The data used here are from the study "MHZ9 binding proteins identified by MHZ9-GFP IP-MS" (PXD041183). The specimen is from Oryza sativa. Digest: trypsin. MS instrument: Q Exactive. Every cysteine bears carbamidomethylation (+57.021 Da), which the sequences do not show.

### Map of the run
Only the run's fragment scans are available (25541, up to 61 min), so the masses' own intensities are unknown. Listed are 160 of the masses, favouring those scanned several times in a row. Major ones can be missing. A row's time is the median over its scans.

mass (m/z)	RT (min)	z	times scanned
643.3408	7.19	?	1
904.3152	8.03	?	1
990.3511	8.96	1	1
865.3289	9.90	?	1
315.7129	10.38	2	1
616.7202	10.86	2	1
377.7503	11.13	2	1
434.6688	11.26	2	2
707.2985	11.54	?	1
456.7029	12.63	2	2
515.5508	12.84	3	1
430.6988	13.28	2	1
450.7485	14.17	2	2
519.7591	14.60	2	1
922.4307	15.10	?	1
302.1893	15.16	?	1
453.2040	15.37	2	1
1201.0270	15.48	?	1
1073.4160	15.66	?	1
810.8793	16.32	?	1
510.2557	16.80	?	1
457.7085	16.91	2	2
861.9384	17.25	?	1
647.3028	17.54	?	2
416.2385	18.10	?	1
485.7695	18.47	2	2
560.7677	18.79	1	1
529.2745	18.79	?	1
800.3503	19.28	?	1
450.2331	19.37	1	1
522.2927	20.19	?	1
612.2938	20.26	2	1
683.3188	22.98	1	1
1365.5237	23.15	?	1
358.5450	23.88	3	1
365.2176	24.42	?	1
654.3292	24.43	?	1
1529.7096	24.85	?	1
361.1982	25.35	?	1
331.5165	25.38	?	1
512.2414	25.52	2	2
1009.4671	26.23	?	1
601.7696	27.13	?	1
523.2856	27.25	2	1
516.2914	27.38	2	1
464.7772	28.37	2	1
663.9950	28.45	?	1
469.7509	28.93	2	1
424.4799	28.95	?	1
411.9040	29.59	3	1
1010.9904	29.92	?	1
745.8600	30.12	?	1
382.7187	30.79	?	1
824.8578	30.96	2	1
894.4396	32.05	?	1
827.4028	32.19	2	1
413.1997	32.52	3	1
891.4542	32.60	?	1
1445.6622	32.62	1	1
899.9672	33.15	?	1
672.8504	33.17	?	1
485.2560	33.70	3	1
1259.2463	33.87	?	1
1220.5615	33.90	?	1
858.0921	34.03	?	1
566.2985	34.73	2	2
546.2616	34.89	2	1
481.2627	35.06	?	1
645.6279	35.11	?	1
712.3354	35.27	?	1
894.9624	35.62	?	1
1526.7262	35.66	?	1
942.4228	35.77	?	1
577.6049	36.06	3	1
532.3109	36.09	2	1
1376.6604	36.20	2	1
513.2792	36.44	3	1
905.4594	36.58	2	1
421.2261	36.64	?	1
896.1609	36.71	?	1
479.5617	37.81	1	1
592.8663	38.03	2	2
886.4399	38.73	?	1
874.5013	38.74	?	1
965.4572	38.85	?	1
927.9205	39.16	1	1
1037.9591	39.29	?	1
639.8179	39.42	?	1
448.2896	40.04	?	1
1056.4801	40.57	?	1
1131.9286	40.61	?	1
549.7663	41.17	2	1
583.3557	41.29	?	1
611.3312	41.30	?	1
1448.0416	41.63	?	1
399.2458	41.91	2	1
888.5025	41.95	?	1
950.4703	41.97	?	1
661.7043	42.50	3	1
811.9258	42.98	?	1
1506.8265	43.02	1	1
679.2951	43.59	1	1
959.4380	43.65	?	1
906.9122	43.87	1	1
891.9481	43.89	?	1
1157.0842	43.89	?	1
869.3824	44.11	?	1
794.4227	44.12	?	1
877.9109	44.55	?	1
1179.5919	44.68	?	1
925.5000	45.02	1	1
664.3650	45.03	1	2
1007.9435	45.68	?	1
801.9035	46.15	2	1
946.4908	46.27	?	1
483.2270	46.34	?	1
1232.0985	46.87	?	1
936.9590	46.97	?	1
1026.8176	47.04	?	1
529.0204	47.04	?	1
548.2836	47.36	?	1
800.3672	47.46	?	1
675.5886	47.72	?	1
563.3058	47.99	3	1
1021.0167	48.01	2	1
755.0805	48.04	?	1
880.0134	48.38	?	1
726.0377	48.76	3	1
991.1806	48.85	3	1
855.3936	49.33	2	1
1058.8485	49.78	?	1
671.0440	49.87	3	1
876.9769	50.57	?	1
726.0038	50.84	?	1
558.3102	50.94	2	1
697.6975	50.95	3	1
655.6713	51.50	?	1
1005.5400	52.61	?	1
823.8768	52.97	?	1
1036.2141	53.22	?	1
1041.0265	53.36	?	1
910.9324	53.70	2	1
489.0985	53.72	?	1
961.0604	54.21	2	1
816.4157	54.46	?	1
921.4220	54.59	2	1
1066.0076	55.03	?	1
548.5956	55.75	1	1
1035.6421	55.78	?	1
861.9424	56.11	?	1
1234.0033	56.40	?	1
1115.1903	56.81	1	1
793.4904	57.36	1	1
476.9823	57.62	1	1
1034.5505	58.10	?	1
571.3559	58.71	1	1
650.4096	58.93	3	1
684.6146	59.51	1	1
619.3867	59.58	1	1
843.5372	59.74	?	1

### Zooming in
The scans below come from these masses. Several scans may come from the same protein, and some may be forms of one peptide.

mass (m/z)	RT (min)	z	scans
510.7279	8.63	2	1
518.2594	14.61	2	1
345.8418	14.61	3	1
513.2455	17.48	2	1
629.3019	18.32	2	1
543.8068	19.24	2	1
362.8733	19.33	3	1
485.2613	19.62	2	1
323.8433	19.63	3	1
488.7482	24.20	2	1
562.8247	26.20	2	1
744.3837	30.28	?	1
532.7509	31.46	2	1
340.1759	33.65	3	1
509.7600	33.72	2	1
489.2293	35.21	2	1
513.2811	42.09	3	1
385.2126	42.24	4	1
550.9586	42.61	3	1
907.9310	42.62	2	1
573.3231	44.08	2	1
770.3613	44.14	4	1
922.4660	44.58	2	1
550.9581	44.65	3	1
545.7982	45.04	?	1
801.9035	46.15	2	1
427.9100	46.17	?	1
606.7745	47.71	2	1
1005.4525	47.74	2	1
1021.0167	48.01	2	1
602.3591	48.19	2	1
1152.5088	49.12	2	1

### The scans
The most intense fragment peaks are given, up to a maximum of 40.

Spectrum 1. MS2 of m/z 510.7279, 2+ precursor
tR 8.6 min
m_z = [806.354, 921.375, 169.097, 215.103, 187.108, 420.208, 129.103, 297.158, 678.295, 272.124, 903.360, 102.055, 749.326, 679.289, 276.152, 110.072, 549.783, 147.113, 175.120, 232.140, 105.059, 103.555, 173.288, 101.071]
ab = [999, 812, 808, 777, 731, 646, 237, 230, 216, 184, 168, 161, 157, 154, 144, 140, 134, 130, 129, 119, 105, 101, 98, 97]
Candidate: VDGAEESGEK [99%]
Matched peaks:
102.055 imm E
129.103 y1-18
147.113 y1
187.108 a2
215.103 b2
272.124 b3
276.152 y2
420.208 y4
678.295 y6
749.326 y7
806.354 y8
903.360 y9-18
921.375 y9

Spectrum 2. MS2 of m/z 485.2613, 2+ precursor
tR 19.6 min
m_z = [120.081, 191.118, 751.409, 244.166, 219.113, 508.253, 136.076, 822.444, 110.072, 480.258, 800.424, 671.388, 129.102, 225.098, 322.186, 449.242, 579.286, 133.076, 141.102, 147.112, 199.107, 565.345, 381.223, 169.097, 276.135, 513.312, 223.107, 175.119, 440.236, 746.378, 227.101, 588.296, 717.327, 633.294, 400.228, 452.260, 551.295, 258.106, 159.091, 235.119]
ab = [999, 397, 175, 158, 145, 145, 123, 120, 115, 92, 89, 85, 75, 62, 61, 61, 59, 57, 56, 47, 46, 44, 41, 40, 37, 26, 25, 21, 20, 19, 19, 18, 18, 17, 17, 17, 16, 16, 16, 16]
Candidate: FAGELAHPK [99%]
Matched peaks:
110.072 imm H
120.081 imm F
129.102 y1-18
147.112 y1
191.118 a2
219.113 b2
235.119 int(HP)
244.166 y2
258.106 int(AGE)
276.135 b3
322.186 int(LAH)
381.223 y3
452.260 y4
565.345 y5
751.409 y7
822.444 y8

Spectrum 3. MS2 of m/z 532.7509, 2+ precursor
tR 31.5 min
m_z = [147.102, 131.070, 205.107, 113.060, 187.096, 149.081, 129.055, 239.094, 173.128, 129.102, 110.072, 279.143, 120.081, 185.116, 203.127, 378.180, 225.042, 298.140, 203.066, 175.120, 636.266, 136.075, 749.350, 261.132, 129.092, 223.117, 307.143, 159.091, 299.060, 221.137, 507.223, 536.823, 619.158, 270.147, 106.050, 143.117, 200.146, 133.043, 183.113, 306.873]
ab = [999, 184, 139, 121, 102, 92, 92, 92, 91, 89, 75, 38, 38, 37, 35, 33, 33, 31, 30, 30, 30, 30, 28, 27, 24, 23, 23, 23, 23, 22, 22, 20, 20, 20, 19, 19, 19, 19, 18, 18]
Candidate: DSLLEEACK [90%]
Matched peaks:
129.102 y1-18
133.043 imm C(cam)
203.066 b2
298.140 b3-18
307.143 y2
378.180 y3
507.223 y4
636.266 y5
749.350 y6

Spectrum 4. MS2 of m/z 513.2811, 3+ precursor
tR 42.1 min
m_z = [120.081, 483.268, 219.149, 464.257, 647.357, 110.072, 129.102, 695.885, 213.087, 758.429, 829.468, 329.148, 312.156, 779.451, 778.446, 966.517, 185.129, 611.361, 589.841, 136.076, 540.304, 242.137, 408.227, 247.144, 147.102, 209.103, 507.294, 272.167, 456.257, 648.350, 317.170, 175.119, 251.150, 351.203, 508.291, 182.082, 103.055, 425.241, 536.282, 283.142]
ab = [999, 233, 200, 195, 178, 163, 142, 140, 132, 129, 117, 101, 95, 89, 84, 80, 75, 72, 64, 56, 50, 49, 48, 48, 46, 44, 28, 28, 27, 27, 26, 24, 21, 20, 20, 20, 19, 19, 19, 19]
Candidate: FPDVIHAFKPNPR [99%]
Matched peaks:
110.072 imm H
120.081 imm F
175.119 y1
209.103 int(HA)
213.087 int(PD)
242.137 y4^2+
251.150 int(IH)
272.167 y2
312.156 int(PDV)
425.241 int(PDVI)
464.257 y12^3+
483.268 y4
540.304 y9^2+
589.841 y10^2+
611.361 y5
647.357 y11^2+
695.885 y12^2+
758.429 y6
829.468 y7
966.517 y8
Likely co-fragmented peptide: FVTAVVGFGK [z=2] - b2 247.144, y3 351.203, y4 408.227, y5 507.294, y8 778.446

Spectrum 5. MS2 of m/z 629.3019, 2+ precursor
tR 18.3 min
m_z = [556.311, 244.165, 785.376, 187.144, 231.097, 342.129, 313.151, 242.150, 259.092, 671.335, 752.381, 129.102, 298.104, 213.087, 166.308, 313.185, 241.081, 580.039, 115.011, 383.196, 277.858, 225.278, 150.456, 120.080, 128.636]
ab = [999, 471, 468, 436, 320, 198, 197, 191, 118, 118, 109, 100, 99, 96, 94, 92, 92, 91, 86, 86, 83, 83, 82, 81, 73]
Candidate: EETINDPTNPK [98%]
Matched peaks:
129.102 y1-18
213.087 int(DP)
231.097 a2
241.081 b2-18
244.165 y2
259.092 b2
313.151 int(PTN)
342.129 b3-18
556.311 y5
671.335 y6
785.376 y7

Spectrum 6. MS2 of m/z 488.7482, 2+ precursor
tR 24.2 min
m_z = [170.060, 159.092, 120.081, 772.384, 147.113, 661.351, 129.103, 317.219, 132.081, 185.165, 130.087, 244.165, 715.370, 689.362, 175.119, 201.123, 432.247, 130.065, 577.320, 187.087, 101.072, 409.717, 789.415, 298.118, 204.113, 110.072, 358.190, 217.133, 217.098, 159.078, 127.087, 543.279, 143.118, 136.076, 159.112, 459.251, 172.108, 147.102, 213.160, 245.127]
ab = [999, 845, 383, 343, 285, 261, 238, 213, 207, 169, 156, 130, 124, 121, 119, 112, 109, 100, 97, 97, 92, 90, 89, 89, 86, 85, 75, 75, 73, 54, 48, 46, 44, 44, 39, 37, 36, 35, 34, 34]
Candidate: WQTQDGLK as its M+1 isotope [99%]
Matched peaks:
101.072 imm Q
129.103 y1-18
130.087 y1-17
147.113 y1
159.092 imm W
298.118 b2-17
317.219 y3
432.247 y4
543.279 y5-17
661.351 y6
772.384 y7-17
789.415 y7

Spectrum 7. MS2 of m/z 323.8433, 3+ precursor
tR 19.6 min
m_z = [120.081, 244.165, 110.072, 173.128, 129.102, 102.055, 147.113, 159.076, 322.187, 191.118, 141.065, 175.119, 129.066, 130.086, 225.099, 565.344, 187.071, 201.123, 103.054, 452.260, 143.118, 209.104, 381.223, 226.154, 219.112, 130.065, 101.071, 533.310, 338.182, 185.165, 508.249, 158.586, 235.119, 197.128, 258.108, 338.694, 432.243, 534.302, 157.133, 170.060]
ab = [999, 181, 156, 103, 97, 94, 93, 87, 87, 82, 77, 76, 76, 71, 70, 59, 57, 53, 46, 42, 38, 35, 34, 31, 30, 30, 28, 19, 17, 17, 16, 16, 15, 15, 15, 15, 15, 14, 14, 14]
Same neutral mass as scan 2, at another charge and at about the same time. Recurring here: that scan's b2, y1, y2, y3, y4 and y5.
Candidate: FAGELAHPK [99%]
Matched peaks:
101.071 int(AG-28)
102.055 imm E
110.072 imm H
120.081 imm F
129.066 int(AG)
129.102 y1-18
130.086 y1-17
147.113 y1
159.076 int(GE-28)
187.071 int(GE)
191.118 y3^2+
209.104 int(AH)
219.112 b2
226.154 y2-18
235.119 int(HP)
244.165 y2
258.108 int(AGE)
322.187 int(LAH)
338.694 y6-18^2+
381.223 y3
452.260 y4
565.344 y5

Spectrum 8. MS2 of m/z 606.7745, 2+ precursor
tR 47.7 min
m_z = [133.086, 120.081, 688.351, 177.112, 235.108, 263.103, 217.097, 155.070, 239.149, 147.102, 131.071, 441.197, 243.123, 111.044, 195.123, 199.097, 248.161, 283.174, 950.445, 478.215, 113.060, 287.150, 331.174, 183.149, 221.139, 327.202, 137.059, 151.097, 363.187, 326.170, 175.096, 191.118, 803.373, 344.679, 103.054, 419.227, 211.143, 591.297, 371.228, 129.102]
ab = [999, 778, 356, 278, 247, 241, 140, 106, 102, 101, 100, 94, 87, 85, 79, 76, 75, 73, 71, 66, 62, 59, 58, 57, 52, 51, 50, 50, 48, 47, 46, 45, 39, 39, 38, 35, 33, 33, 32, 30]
Candidate: FDFDPLDDTK [99%]
Matched peaks:
120.081 imm F
129.102 y1-18
183.149 int(PL-28)
211.143 int(PL)
235.108 a2
248.161 y2
263.103 b2
287.150 y5-18^2+
326.170 int(DPL)
344.679 y6^2+
363.187 y3
441.197 int(DPLD)
478.215 y4
591.297 y5
688.351 y6
803.373 y7
950.445 y8

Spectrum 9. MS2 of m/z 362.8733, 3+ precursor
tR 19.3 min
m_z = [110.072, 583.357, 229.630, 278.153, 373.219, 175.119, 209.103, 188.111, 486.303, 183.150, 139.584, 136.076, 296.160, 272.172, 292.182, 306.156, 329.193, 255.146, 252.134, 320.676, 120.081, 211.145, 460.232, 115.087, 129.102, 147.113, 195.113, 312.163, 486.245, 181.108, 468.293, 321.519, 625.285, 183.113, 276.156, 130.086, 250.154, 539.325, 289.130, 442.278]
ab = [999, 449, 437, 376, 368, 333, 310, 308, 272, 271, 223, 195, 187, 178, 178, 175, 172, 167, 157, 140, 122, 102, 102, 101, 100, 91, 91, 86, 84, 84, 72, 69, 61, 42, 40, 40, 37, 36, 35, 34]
Candidate: HAPPTPITPR [99%]
Matched peaks:
110.072 imm H
175.119 y1
181.108 a2
183.150 int(PI-28)
195.113 int(PP)
209.103 b2
211.145 int(PI)
255.146 y2-17
272.172 y2
292.182 y5^2+
296.160 int(PPT)
306.156 b3
373.219 y3
468.293 y4-18
486.245 b5-18
486.303 y4
583.357 y5

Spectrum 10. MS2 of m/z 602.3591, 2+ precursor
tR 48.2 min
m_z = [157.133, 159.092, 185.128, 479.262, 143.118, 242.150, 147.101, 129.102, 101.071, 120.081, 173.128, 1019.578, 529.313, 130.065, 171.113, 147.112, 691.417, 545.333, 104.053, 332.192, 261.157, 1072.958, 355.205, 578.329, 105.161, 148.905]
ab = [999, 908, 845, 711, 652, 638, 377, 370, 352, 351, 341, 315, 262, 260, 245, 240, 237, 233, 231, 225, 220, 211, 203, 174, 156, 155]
Candidate: LAGASLLVFANK [99%]
Matched peaks:
120.081 imm F
129.102 y1-18
147.112 y1
157.133 a2
185.128 b2
242.150 b3
261.157 y2
332.192 y3
479.262 y4
578.329 y5
691.417 y6
1019.578 y10

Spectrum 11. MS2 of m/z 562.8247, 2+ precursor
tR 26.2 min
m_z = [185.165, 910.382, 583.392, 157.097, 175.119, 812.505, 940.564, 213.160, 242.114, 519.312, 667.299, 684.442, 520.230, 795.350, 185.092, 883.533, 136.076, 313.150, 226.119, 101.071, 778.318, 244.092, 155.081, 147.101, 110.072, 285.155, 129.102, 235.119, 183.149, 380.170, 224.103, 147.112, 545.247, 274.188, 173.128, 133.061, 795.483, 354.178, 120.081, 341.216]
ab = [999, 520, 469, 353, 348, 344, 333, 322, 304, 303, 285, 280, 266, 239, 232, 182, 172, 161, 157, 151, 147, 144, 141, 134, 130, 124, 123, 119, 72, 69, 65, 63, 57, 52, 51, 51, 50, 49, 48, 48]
Candidate: SPGAQTPVIVR [99%]
Matched peaks:
101.071 imm Q
155.081 int(PG)
157.097 a2
175.119 y1
185.092 b2
185.165 int(VI-28)
213.160 int(VI)
224.103 b3-18
226.119 int(PGA)
242.114 b3
274.188 y2
285.155 a4
313.150 b4
354.178 int(PGAQ)
519.312 y10^2+
583.392 y5
684.442 y6
795.483 y7-17
812.505 y7
883.533 y8
940.564 y9

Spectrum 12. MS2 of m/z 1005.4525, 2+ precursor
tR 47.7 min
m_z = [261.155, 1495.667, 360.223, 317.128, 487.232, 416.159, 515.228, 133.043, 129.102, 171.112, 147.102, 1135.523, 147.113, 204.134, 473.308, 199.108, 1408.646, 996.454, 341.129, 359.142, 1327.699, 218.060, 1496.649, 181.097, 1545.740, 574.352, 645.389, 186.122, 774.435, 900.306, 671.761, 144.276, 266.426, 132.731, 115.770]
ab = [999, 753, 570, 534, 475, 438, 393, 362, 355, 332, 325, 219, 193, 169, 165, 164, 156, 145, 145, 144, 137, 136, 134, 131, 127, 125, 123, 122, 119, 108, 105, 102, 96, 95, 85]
Candidate: PTCGVSCLMDDEATLVGGK [99%]
Matched peaks:
129.102 y1-18
133.043 imm C(cam)
147.113 y1
171.112 a2
181.097 b2-18
186.122 y2-18
199.108 b2
204.134 y2
218.060 int(CG)
261.155 y3
317.128 int(CGV)
341.129 b3-18
359.142 b3
360.223 y4
416.159 b4
473.308 y5
487.232 a5
515.228 b5
574.352 y6
645.389 y7
774.435 y8
996.454 p-18^2+
1135.523 y11
1408.646 y13
1495.667 y14

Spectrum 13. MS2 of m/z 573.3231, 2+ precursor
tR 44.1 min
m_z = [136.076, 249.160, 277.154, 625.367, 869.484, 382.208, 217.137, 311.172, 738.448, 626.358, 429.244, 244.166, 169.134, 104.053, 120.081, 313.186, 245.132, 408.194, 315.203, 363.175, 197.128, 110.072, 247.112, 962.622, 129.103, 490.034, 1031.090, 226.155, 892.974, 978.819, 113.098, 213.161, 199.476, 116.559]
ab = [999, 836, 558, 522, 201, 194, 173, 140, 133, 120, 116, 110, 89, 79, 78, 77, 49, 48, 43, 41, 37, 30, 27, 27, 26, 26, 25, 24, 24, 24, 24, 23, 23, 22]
Candidate: YLMLPVNAPK [99%]
Matched peaks:
104.053 imm M
129.103 y1-18
136.076 imm Y
169.134 int(PV-28)
197.128 int(PV)
217.137 int(LM-28)
226.155 y2-18
244.166 y2
245.132 int(LM)
249.160 a2
277.154 b2
311.172 int(PVN)
313.186 y6^2+
315.203 y3
382.208 int(PVNA)
408.194 b3
429.244 y4
625.367 y6
738.448 y7
869.484 y8

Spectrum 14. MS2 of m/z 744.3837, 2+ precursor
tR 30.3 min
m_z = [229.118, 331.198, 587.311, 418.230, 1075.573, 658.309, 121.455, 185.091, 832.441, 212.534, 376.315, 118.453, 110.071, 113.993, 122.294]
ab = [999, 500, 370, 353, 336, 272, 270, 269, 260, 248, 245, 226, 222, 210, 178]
Candidate: IDSPSGVDVTVSPSK [90%]
Matched peaks:
185.091 int(SP)
229.118 b2
331.198 y3
418.230 y4
832.441 y8

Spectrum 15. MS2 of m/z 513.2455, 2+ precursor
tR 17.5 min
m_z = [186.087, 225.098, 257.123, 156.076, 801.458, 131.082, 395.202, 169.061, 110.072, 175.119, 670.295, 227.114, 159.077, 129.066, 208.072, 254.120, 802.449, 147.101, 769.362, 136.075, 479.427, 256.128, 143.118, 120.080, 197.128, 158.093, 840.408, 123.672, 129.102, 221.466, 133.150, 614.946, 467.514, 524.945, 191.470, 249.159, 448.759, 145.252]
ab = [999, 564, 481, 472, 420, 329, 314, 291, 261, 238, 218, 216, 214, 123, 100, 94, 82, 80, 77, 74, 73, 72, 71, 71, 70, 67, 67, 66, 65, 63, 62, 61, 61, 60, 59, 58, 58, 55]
Candidate: GQAVGMSPAAH [99%]
Matched peaks:
110.072 imm H
156.076 y1
158.093 a2
169.061 b2-17
186.087 b2
227.114 y2
256.128 int(SPA)
257.123 b3
395.202 y4
670.295 y7
769.362 y8
840.408 y9

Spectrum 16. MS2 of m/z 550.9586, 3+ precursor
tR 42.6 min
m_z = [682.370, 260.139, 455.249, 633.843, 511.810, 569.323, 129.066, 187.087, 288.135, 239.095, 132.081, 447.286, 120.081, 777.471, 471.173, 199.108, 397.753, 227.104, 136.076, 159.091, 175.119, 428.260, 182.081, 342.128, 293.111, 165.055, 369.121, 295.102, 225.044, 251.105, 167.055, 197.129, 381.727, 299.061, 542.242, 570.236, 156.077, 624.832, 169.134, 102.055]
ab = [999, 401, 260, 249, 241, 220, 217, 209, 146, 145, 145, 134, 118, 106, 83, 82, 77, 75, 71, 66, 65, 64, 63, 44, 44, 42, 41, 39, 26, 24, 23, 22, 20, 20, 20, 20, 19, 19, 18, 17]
Candidate: TWPEDEVPLRPVGR [99%]
Matched peaks:
102.055 imm E
159.091 imm W
169.134 int(VP-28)
175.119 y1
197.129 int(VP)
199.108 int(PE-28)
227.104 int(PE)
260.139 a2
288.135 b2
342.128 int(PED)
397.753 y7^2+
428.260 y4
447.286 y8^2+
455.249 y12^3+
471.173 int(PEDE)
511.810 y9^2+
569.323 y10^2+
624.832 y11-18^2+
633.843 y11^2+
682.370 y12^2+
777.471 y7-17

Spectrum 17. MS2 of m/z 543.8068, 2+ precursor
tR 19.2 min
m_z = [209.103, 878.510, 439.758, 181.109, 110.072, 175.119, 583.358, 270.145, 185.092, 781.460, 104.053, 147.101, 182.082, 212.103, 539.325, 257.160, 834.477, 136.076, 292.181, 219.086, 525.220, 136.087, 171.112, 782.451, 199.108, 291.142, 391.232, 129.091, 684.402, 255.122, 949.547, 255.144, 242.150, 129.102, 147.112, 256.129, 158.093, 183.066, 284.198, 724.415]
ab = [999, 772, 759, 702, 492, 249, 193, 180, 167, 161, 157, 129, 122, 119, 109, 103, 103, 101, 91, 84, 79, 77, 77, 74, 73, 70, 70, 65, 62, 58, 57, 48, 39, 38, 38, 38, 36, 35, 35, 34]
The same neutral mass as scan 9, in a different charge state and at about the same time. Shared peaks include that scan's b2, y1, y5 and y5^2+.
Candidate: HAPPTPITPR [99%]
Matched peaks:
110.072 imm H
158.093 y1-17
171.112 int(PT-28)
175.119 y1
181.109 a2
199.108 int(PT)
209.103 b2
255.144 y2-17
292.181 y5^2+
391.232 y7^2+
439.758 y8^2+
583.358 y5
684.402 y6
781.460 y7
878.510 y8
949.547 y9

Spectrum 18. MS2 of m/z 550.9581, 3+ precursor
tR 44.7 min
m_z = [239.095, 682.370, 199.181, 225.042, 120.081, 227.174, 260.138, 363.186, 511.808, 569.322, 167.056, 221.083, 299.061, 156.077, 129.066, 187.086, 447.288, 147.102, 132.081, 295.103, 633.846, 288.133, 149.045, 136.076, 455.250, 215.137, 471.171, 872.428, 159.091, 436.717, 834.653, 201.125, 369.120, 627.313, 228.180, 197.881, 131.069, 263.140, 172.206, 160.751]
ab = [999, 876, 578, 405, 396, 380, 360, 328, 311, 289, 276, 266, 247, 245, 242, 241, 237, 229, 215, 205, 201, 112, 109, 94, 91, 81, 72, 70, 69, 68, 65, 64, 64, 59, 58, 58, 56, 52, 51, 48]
Same precursor as scan 16, but 2 min later. Recurring here: that scan's b2, y8^2+, y9^2+, y10^2+, y11^2+, y12^2+ and y12^3+.
Candidate: TWPEDEVPLRPVGR [90%]
Matched peaks:
159.091 imm W
260.138 a2
288.133 b2
447.288 y8^2+
455.250 y12^3+
471.171 int(PEDE)
511.808 y9^2+
569.322 y10^2+
633.846 y11^2+
682.370 y12^2+

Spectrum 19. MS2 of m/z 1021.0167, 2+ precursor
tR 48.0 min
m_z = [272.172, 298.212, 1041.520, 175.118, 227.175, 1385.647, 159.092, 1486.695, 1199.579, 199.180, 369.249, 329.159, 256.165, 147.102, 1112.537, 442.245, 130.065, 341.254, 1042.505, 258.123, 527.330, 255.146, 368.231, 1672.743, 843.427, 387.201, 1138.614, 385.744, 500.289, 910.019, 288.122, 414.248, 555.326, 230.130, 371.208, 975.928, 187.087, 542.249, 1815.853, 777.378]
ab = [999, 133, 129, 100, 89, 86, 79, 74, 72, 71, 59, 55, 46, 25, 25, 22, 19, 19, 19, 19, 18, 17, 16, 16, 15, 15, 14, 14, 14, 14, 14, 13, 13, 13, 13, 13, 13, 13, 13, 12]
Candidate: ILAAWTGESAPTDLDIDPR [99%]
Matched peaks:
159.092 imm W
175.118 y1
199.180 a2
227.175 b2
230.130 int(AW-28)
255.146 y2-17
256.165 int(LAA)
258.123 int(AW)
272.172 y2
298.212 b3
329.159 int(AAW)
341.254 a4
369.249 b4
387.201 y3
442.245 int(LAAW)
500.289 y4
527.330 a5
555.326 b5
843.427 y7
1041.520 y9
1112.537 y10
1199.579 y11
1385.647 y13
1486.695 y14

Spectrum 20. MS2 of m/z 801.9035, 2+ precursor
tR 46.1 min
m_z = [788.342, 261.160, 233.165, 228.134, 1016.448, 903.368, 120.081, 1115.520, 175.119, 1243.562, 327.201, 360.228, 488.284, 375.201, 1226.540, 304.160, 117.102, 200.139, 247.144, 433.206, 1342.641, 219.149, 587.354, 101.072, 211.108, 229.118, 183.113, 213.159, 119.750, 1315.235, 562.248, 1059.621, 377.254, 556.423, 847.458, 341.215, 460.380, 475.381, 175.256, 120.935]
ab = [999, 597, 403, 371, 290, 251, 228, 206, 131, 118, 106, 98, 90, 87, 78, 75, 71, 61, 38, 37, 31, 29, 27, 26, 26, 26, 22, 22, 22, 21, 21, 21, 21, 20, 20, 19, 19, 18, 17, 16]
Candidate: LFVQVIDPEEEER [99%]
Matched peaks:
101.072 imm Q
120.081 imm F
175.119 y1
200.139 int(VQ-28)
213.159 int(VI)
219.149 int(FV-28)
228.134 int(VQ)
229.118 int(ID)
233.165 a2
247.144 int(FV)
261.160 b2
304.160 y2
327.201 int(VQV)
341.215 int(QVI)
360.228 b3
375.201 int(FVQ)
433.206 y3
488.284 b4
562.248 y4
587.354 b5
788.342 y6
903.368 y7
1016.448 y8
1115.520 y9
1226.540 y10-17
1243.562 y10
1342.641 y11

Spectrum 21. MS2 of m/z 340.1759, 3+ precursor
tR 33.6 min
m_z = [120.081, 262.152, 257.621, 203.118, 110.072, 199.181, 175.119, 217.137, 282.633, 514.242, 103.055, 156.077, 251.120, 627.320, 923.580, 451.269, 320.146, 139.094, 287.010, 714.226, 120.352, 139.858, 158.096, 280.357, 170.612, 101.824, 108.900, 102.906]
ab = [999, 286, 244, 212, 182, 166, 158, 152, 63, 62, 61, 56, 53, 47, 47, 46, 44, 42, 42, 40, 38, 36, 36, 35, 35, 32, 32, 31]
Candidate: FMLLHDSR [95%]
Matched peaks:
110.072 imm H
120.081 imm F
175.119 y1
251.120 a2
257.621 y4^2+
262.152 y2
514.242 y4
627.320 y5

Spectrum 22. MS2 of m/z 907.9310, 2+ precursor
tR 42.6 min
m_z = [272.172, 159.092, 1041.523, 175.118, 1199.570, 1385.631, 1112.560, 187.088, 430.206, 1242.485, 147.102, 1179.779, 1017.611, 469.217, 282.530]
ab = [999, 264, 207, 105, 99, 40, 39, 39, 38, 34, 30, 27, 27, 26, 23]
Relative to scan 19, the neutral mass is about 226.17 Da lighter. The peaks in common include scan 19's y1, y2, y9, y10, y11 and y13.
Candidate: AAWTGESAPTDLDIDPR [90%]
Matched peaks:
159.092 imm W
175.118 y1
272.172 y2
430.206 b4
469.217 b5-18
1041.523 y9
1112.560 y10
1199.570 y11
1385.631 y13

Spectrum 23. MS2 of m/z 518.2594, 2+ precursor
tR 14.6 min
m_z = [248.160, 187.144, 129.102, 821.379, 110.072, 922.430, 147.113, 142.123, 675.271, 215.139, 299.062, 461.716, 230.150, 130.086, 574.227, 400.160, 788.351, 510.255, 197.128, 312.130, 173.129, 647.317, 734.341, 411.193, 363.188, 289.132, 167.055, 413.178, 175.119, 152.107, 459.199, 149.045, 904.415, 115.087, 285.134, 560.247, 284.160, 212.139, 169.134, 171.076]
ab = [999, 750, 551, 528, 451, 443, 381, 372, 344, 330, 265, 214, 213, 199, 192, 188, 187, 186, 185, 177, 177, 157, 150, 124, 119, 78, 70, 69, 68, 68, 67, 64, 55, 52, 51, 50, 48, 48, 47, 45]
Candidate: ITSSHFDTK [99%]
Matched peaks:
110.072 imm H
129.102 y1-18
130.086 y1-17
147.113 y1
187.144 a2
197.128 b2-18
215.139 b2
230.150 y2-18
248.160 y2
284.160 b3-18
285.134 int(HF)
312.130 int(SSH)
363.188 y3
400.160 int(HFD)
411.193 y7^2+
413.178 int(TSSH)
459.199 int(SSHF)
461.716 y8^2+
510.255 y4
647.317 y5
734.341 y6
788.351 b7
821.379 y7
904.415 y8-18
922.430 y8

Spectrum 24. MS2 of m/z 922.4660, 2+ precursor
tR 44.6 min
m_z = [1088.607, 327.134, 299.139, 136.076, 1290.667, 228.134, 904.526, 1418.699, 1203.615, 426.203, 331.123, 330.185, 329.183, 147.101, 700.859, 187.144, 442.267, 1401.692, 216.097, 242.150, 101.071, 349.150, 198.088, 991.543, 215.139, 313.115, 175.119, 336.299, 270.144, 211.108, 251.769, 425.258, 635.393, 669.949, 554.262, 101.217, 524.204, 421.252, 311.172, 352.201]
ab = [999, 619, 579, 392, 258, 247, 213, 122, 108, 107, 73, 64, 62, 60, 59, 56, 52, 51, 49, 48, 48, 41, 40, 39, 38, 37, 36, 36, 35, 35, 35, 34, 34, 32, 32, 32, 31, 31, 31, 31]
Candidate: YYVQSDPSPTATIVFR [99%]
Matched peaks:
101.071 imm Q
136.076 imm Y
175.119 y1
187.144 int(TI-28)
198.088 int(QS-18)
215.139 int(TI)
216.097 int(QS)
228.134 int(VQ)
270.144 int(PTA)
299.139 a2
313.115 int(QSD-18)
327.134 b2
331.123 int(QSD)
421.252 y3
426.203 b3
554.262 b4
635.393 y5
700.859 y13-18^2+
904.526 y8
991.543 y9
1088.607 y10
1290.667 y12
1401.692 y13-17

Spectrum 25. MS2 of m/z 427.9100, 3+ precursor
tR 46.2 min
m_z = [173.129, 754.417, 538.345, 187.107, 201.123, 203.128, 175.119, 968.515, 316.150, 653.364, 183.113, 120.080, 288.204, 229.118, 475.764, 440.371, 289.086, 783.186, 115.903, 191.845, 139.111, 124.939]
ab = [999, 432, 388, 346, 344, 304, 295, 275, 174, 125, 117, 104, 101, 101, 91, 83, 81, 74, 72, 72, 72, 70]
Candidate: LSLDVTDLHIR [98%]
Matched peaks:
173.129 a2
175.119 y1
183.113 b2-18
201.123 b2
229.118 int(LD)
288.204 y2
316.150 int(SLD)
538.345 y4
754.417 y6
968.515 y8

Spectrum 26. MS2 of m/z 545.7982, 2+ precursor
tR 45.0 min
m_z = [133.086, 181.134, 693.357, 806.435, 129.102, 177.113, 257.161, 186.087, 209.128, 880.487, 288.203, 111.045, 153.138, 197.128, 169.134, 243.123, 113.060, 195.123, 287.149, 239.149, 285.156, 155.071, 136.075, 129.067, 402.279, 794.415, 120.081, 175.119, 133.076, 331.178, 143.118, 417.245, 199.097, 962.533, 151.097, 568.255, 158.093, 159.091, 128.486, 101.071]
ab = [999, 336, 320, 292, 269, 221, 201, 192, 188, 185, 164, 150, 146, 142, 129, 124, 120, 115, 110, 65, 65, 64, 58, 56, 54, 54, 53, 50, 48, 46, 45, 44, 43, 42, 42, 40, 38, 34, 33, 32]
Candidate: GAGVIFEEIR [99%]
Matched peaks:
101.071 a2
120.081 imm F
129.067 b2
158.093 a3
175.119 y1
186.087 b3
257.161 a4
285.156 b4
288.203 y2
417.245 y3
693.357 y5
806.435 y6
962.533 y8

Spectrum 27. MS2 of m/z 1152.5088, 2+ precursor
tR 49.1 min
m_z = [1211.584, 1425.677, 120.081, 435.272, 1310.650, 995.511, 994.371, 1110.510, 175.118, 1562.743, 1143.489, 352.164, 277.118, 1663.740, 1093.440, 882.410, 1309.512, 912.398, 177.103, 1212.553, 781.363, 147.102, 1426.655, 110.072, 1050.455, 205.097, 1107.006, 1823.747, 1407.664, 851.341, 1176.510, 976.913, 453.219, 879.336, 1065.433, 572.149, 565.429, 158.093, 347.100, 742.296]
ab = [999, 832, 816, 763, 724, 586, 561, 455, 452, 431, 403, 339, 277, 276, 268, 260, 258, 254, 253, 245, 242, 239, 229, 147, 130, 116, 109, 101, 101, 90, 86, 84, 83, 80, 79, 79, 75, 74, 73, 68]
Candidate: GFFECTHDVTDITCADFLR [99%]
Matched peaks:
110.072 imm H
120.081 imm F
158.093 y1-17
175.118 y1
177.103 a2
205.097 b2
277.118 int(FE)
347.100 int(CAD)
352.164 b3
435.272 y3
742.296 b6
781.363 y6
879.336 b7
882.410 y7
912.398 y15^2+
976.913 y16^2+
994.371 b8
995.511 y8
1050.455 y17^2+
1065.433 b18^2+
1093.440 b9
1110.510 y9
1143.489 p-18^2+
1211.584 y10
1309.512 b11
1310.650 y11
1407.664 y12-18
1425.677 y12
1562.743 y13

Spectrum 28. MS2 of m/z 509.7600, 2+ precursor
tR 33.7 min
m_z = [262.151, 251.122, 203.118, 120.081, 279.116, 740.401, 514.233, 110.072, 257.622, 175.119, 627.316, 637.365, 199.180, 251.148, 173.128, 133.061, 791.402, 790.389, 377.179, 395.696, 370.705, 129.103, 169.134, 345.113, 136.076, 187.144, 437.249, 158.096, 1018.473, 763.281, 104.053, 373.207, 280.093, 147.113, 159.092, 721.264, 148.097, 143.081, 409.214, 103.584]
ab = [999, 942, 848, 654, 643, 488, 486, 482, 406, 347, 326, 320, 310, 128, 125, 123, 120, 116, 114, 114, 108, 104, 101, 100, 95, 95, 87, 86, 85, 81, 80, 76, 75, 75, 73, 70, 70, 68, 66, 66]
The same neutral mass as scan 21, in a different charge state and at about the same time. The peaks in common include scan 21's y1, y2, y4, y4^2+ and y5.
Candidate: FMLLHDSR [99%]
Matched peaks:
104.053 imm M
110.072 imm H
120.081 imm F
175.119 y1
251.122 a2
251.148 int(LH)
257.622 y4^2+
262.151 y2
279.116 b2
370.705 y6^2+
377.179 y3
514.233 y4
627.316 y5
740.401 y6

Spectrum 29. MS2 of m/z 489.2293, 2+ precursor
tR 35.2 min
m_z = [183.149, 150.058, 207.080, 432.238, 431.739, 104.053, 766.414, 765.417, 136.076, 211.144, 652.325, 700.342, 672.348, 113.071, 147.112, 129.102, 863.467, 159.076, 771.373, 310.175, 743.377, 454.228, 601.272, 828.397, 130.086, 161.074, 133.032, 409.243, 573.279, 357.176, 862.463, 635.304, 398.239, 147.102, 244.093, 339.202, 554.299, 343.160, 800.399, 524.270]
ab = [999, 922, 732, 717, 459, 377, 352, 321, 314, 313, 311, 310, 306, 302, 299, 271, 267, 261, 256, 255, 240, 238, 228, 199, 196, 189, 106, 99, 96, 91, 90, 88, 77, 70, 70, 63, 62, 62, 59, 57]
Candidate: no reliable match

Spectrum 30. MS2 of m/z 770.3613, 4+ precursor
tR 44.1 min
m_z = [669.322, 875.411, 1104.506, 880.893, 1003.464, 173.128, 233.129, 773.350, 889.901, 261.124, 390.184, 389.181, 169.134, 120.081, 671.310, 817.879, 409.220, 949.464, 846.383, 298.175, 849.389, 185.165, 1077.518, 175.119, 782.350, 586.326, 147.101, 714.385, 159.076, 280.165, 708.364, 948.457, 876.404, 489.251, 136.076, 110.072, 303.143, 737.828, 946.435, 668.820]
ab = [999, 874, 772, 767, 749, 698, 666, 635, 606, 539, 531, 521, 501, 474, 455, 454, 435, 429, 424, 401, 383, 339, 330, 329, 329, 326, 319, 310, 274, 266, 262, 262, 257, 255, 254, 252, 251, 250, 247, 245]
Candidate: SPLDTEGHGTHTASTAAGSPVTGAGFFDYAR [90%]
Matched peaks:
110.072 imm H
120.081 imm F
136.076 imm Y
159.076 int(GT)
175.119 y1
280.165 b3-18
298.175 b3
409.220 y3
671.310 y5
737.828 b15-18^2+
773.350 b16-18^2+
782.350 b16^2+
817.879 b17^2+
846.383 b18^2+
875.411 y7
880.893 b19-18^2+
889.901 b19^2+
946.435 y8
1003.464 y9
1104.506 y10

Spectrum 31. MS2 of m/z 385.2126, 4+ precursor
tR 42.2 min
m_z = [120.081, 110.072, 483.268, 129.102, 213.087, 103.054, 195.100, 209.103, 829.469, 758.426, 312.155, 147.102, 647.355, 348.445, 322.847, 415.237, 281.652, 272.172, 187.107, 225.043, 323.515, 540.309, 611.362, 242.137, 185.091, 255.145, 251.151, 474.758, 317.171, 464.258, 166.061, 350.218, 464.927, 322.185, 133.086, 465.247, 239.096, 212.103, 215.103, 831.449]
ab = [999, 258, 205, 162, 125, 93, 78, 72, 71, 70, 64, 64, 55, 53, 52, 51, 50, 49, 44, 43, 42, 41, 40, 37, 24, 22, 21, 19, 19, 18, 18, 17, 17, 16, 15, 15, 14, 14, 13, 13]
Same neutral mass as scan 4, in a different charge state and at about the same time. The peaks in common include scan 4's y4, y4^2+, y5, y6, y7, y9^2+, y11^2+ and y12^3+.
Candidate: FPDVIHAFKPNPR [99%]
Matched peaks:
110.072 imm H
120.081 imm F
185.091 int(PD-28)
187.107 int(DV-28)
209.103 int(HA)
212.103 int(PN)
213.087 int(PD)
215.103 int(DV)
242.137 y4^2+
251.151 int(IH)
255.145 y2-17
272.172 y2
312.155 int(PDV)
322.185 int(IHA)
322.847 y8^3+
348.445 y12^4+
350.218 int(VIH)
415.237 y7^2+
464.258 y12^3+
465.247 int(DVIH)
483.268 y4
540.309 y9^2+
611.362 y5
647.355 y11^2+
758.426 y6
829.469 y7

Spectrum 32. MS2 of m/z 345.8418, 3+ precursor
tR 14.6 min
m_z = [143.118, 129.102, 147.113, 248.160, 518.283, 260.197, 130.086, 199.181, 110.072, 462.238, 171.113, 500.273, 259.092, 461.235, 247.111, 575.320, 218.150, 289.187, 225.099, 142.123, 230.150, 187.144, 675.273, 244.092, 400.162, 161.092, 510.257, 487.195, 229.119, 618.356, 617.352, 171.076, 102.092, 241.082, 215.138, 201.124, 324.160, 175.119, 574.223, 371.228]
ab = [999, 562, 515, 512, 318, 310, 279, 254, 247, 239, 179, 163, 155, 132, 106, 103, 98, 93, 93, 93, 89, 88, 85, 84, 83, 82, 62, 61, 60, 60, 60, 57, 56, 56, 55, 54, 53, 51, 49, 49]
Same neutral mass as scan 23, at another charge and at about the same time. Shared peaks include that scan's b2, y1, y2 and y4.
Candidate: ITSSHFDTK [99%]
Matched peaks:
110.072 imm H
129.102 y1-18
130.086 y1-17
147.113 y1
187.144 a2
215.138 b2
230.150 y2-18
248.160 y2
324.160 y5^2+
400.162 int(HFD)
487.195 int(SHFD)
510.257 y4

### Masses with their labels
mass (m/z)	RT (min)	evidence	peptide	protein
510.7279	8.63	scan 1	VDGAEESGEK	DPE2
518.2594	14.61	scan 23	ITSSHFDTK	Trafficking protein particle complex subunit 2 (A0A8J8YSR0)
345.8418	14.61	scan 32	ITSSHFDTK	Trafficking protein particle complex subunit 2 (A0A8J8YSR0)
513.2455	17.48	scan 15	GQAVGMSPAAH	Os02g0779200 protein (Q0DX23)
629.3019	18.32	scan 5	EETINDPTNPK	DPE2
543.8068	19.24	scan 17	HAPPTPITPR	CATA
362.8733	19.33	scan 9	HAPPTPITPR	CATA
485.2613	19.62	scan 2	FAGELAHPK	CATA
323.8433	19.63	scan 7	FAGELAHPK	CATA
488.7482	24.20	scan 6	WQTQDGLK as its M+1 isotope	DPE2
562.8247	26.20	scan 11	SPGAQTPVIVR	CATA
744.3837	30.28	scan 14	IDSPSGVDVTVSPSK	Os02g0779200 protein (Q0DX23)
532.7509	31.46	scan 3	DSLLEEACK	Expressed protein (Q10SR2)
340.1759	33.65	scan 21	FMLLHDSR	Trafficking protein particle complex subunit 2 (A0A8J8YSR0)
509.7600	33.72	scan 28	FMLLHDSR	Trafficking protein particle complex subunit 2 (A0A8J8YSR0)
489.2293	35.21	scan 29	not assigned	-
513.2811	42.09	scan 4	FPDVIHAFKPNPR	CATA
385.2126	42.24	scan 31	FPDVIHAFKPNPR	CATA
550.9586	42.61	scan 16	TWPEDEVPLRPVGR	CATA
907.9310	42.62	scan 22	AAWTGESAPTDLDIDPR	Os02g0779200 protein (Q0DX23)
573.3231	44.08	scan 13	YLMLPVNAPK	CATA (or a close relative)
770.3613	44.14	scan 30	SPLDTEGHGTHTASTAAGSPVTGAGFFDYAR	Os02g0779200 protein (Q0DX23)
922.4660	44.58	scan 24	YYVQSDPSPTATIVFR	Os02g0779200 protein (Q0DX23)
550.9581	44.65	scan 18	TWPEDEVPLRPVGR	CATA
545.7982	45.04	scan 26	GAGVIFEEIR	Phosphofructokinase domain-containing protein (A3B8G2)
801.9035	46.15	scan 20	LFVQVIDPEEEER	CATA
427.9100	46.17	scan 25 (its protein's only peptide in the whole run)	LSLDVTDLHIR	Os05g0569200 protein (B9FI74) (rests on one peptide)
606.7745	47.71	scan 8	FDFDPLDDTK	CATA
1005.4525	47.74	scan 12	PTCGVSCLMDDEATLVGGK	CATA
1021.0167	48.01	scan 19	ILAAWTGESAPTDLDIDPR	Os02g0779200 protein (Q0DX23)
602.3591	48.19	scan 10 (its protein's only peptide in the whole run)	LAGASLLVFANK	ADP-ribosylation factor-like protein 2 (A0A0P0VIC5) (rests on one peptide)
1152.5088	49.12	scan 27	GFFECTHDVTDITCADFLR	CATA

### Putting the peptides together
- Scans 1, 5 and 6: 3 peptides of 4-alpha-glucanotransferase DPE2 (DPE2, Q69Q02). These scans cover residues 185-192, 878-888 and 927-936 of its 946 residues.
- Scans 2, 4, 7, 8, 9, 11, 12, 13, 16, 17, 18, 20, 27 and 31: 10 peptides of Catalase isozyme A (CATA, Q0E4K1). These scans cover residues 73-102, 151-163, 228-246, 269-305, 360-369, 402-411 and 450-458 of its 492 residues. 1 of the peptides could also come from a close relative.
- Scans 14, 15, 19, 22, 24 and 30: 6 peptides of Os02g0779200 protein (Os02g0779200, Q0DX23). These scans cover residues 218-259, 470-485, 525-543 and 708-722 of its 782 residues.
- Scans 21, 23, 28 and 32: 2 peptides of Trafficking protein particle complex subunit 2 (OsJ_15368, A0A8J8YSR0). These scans cover residues 90-97 and 128-136 of its 220 residues.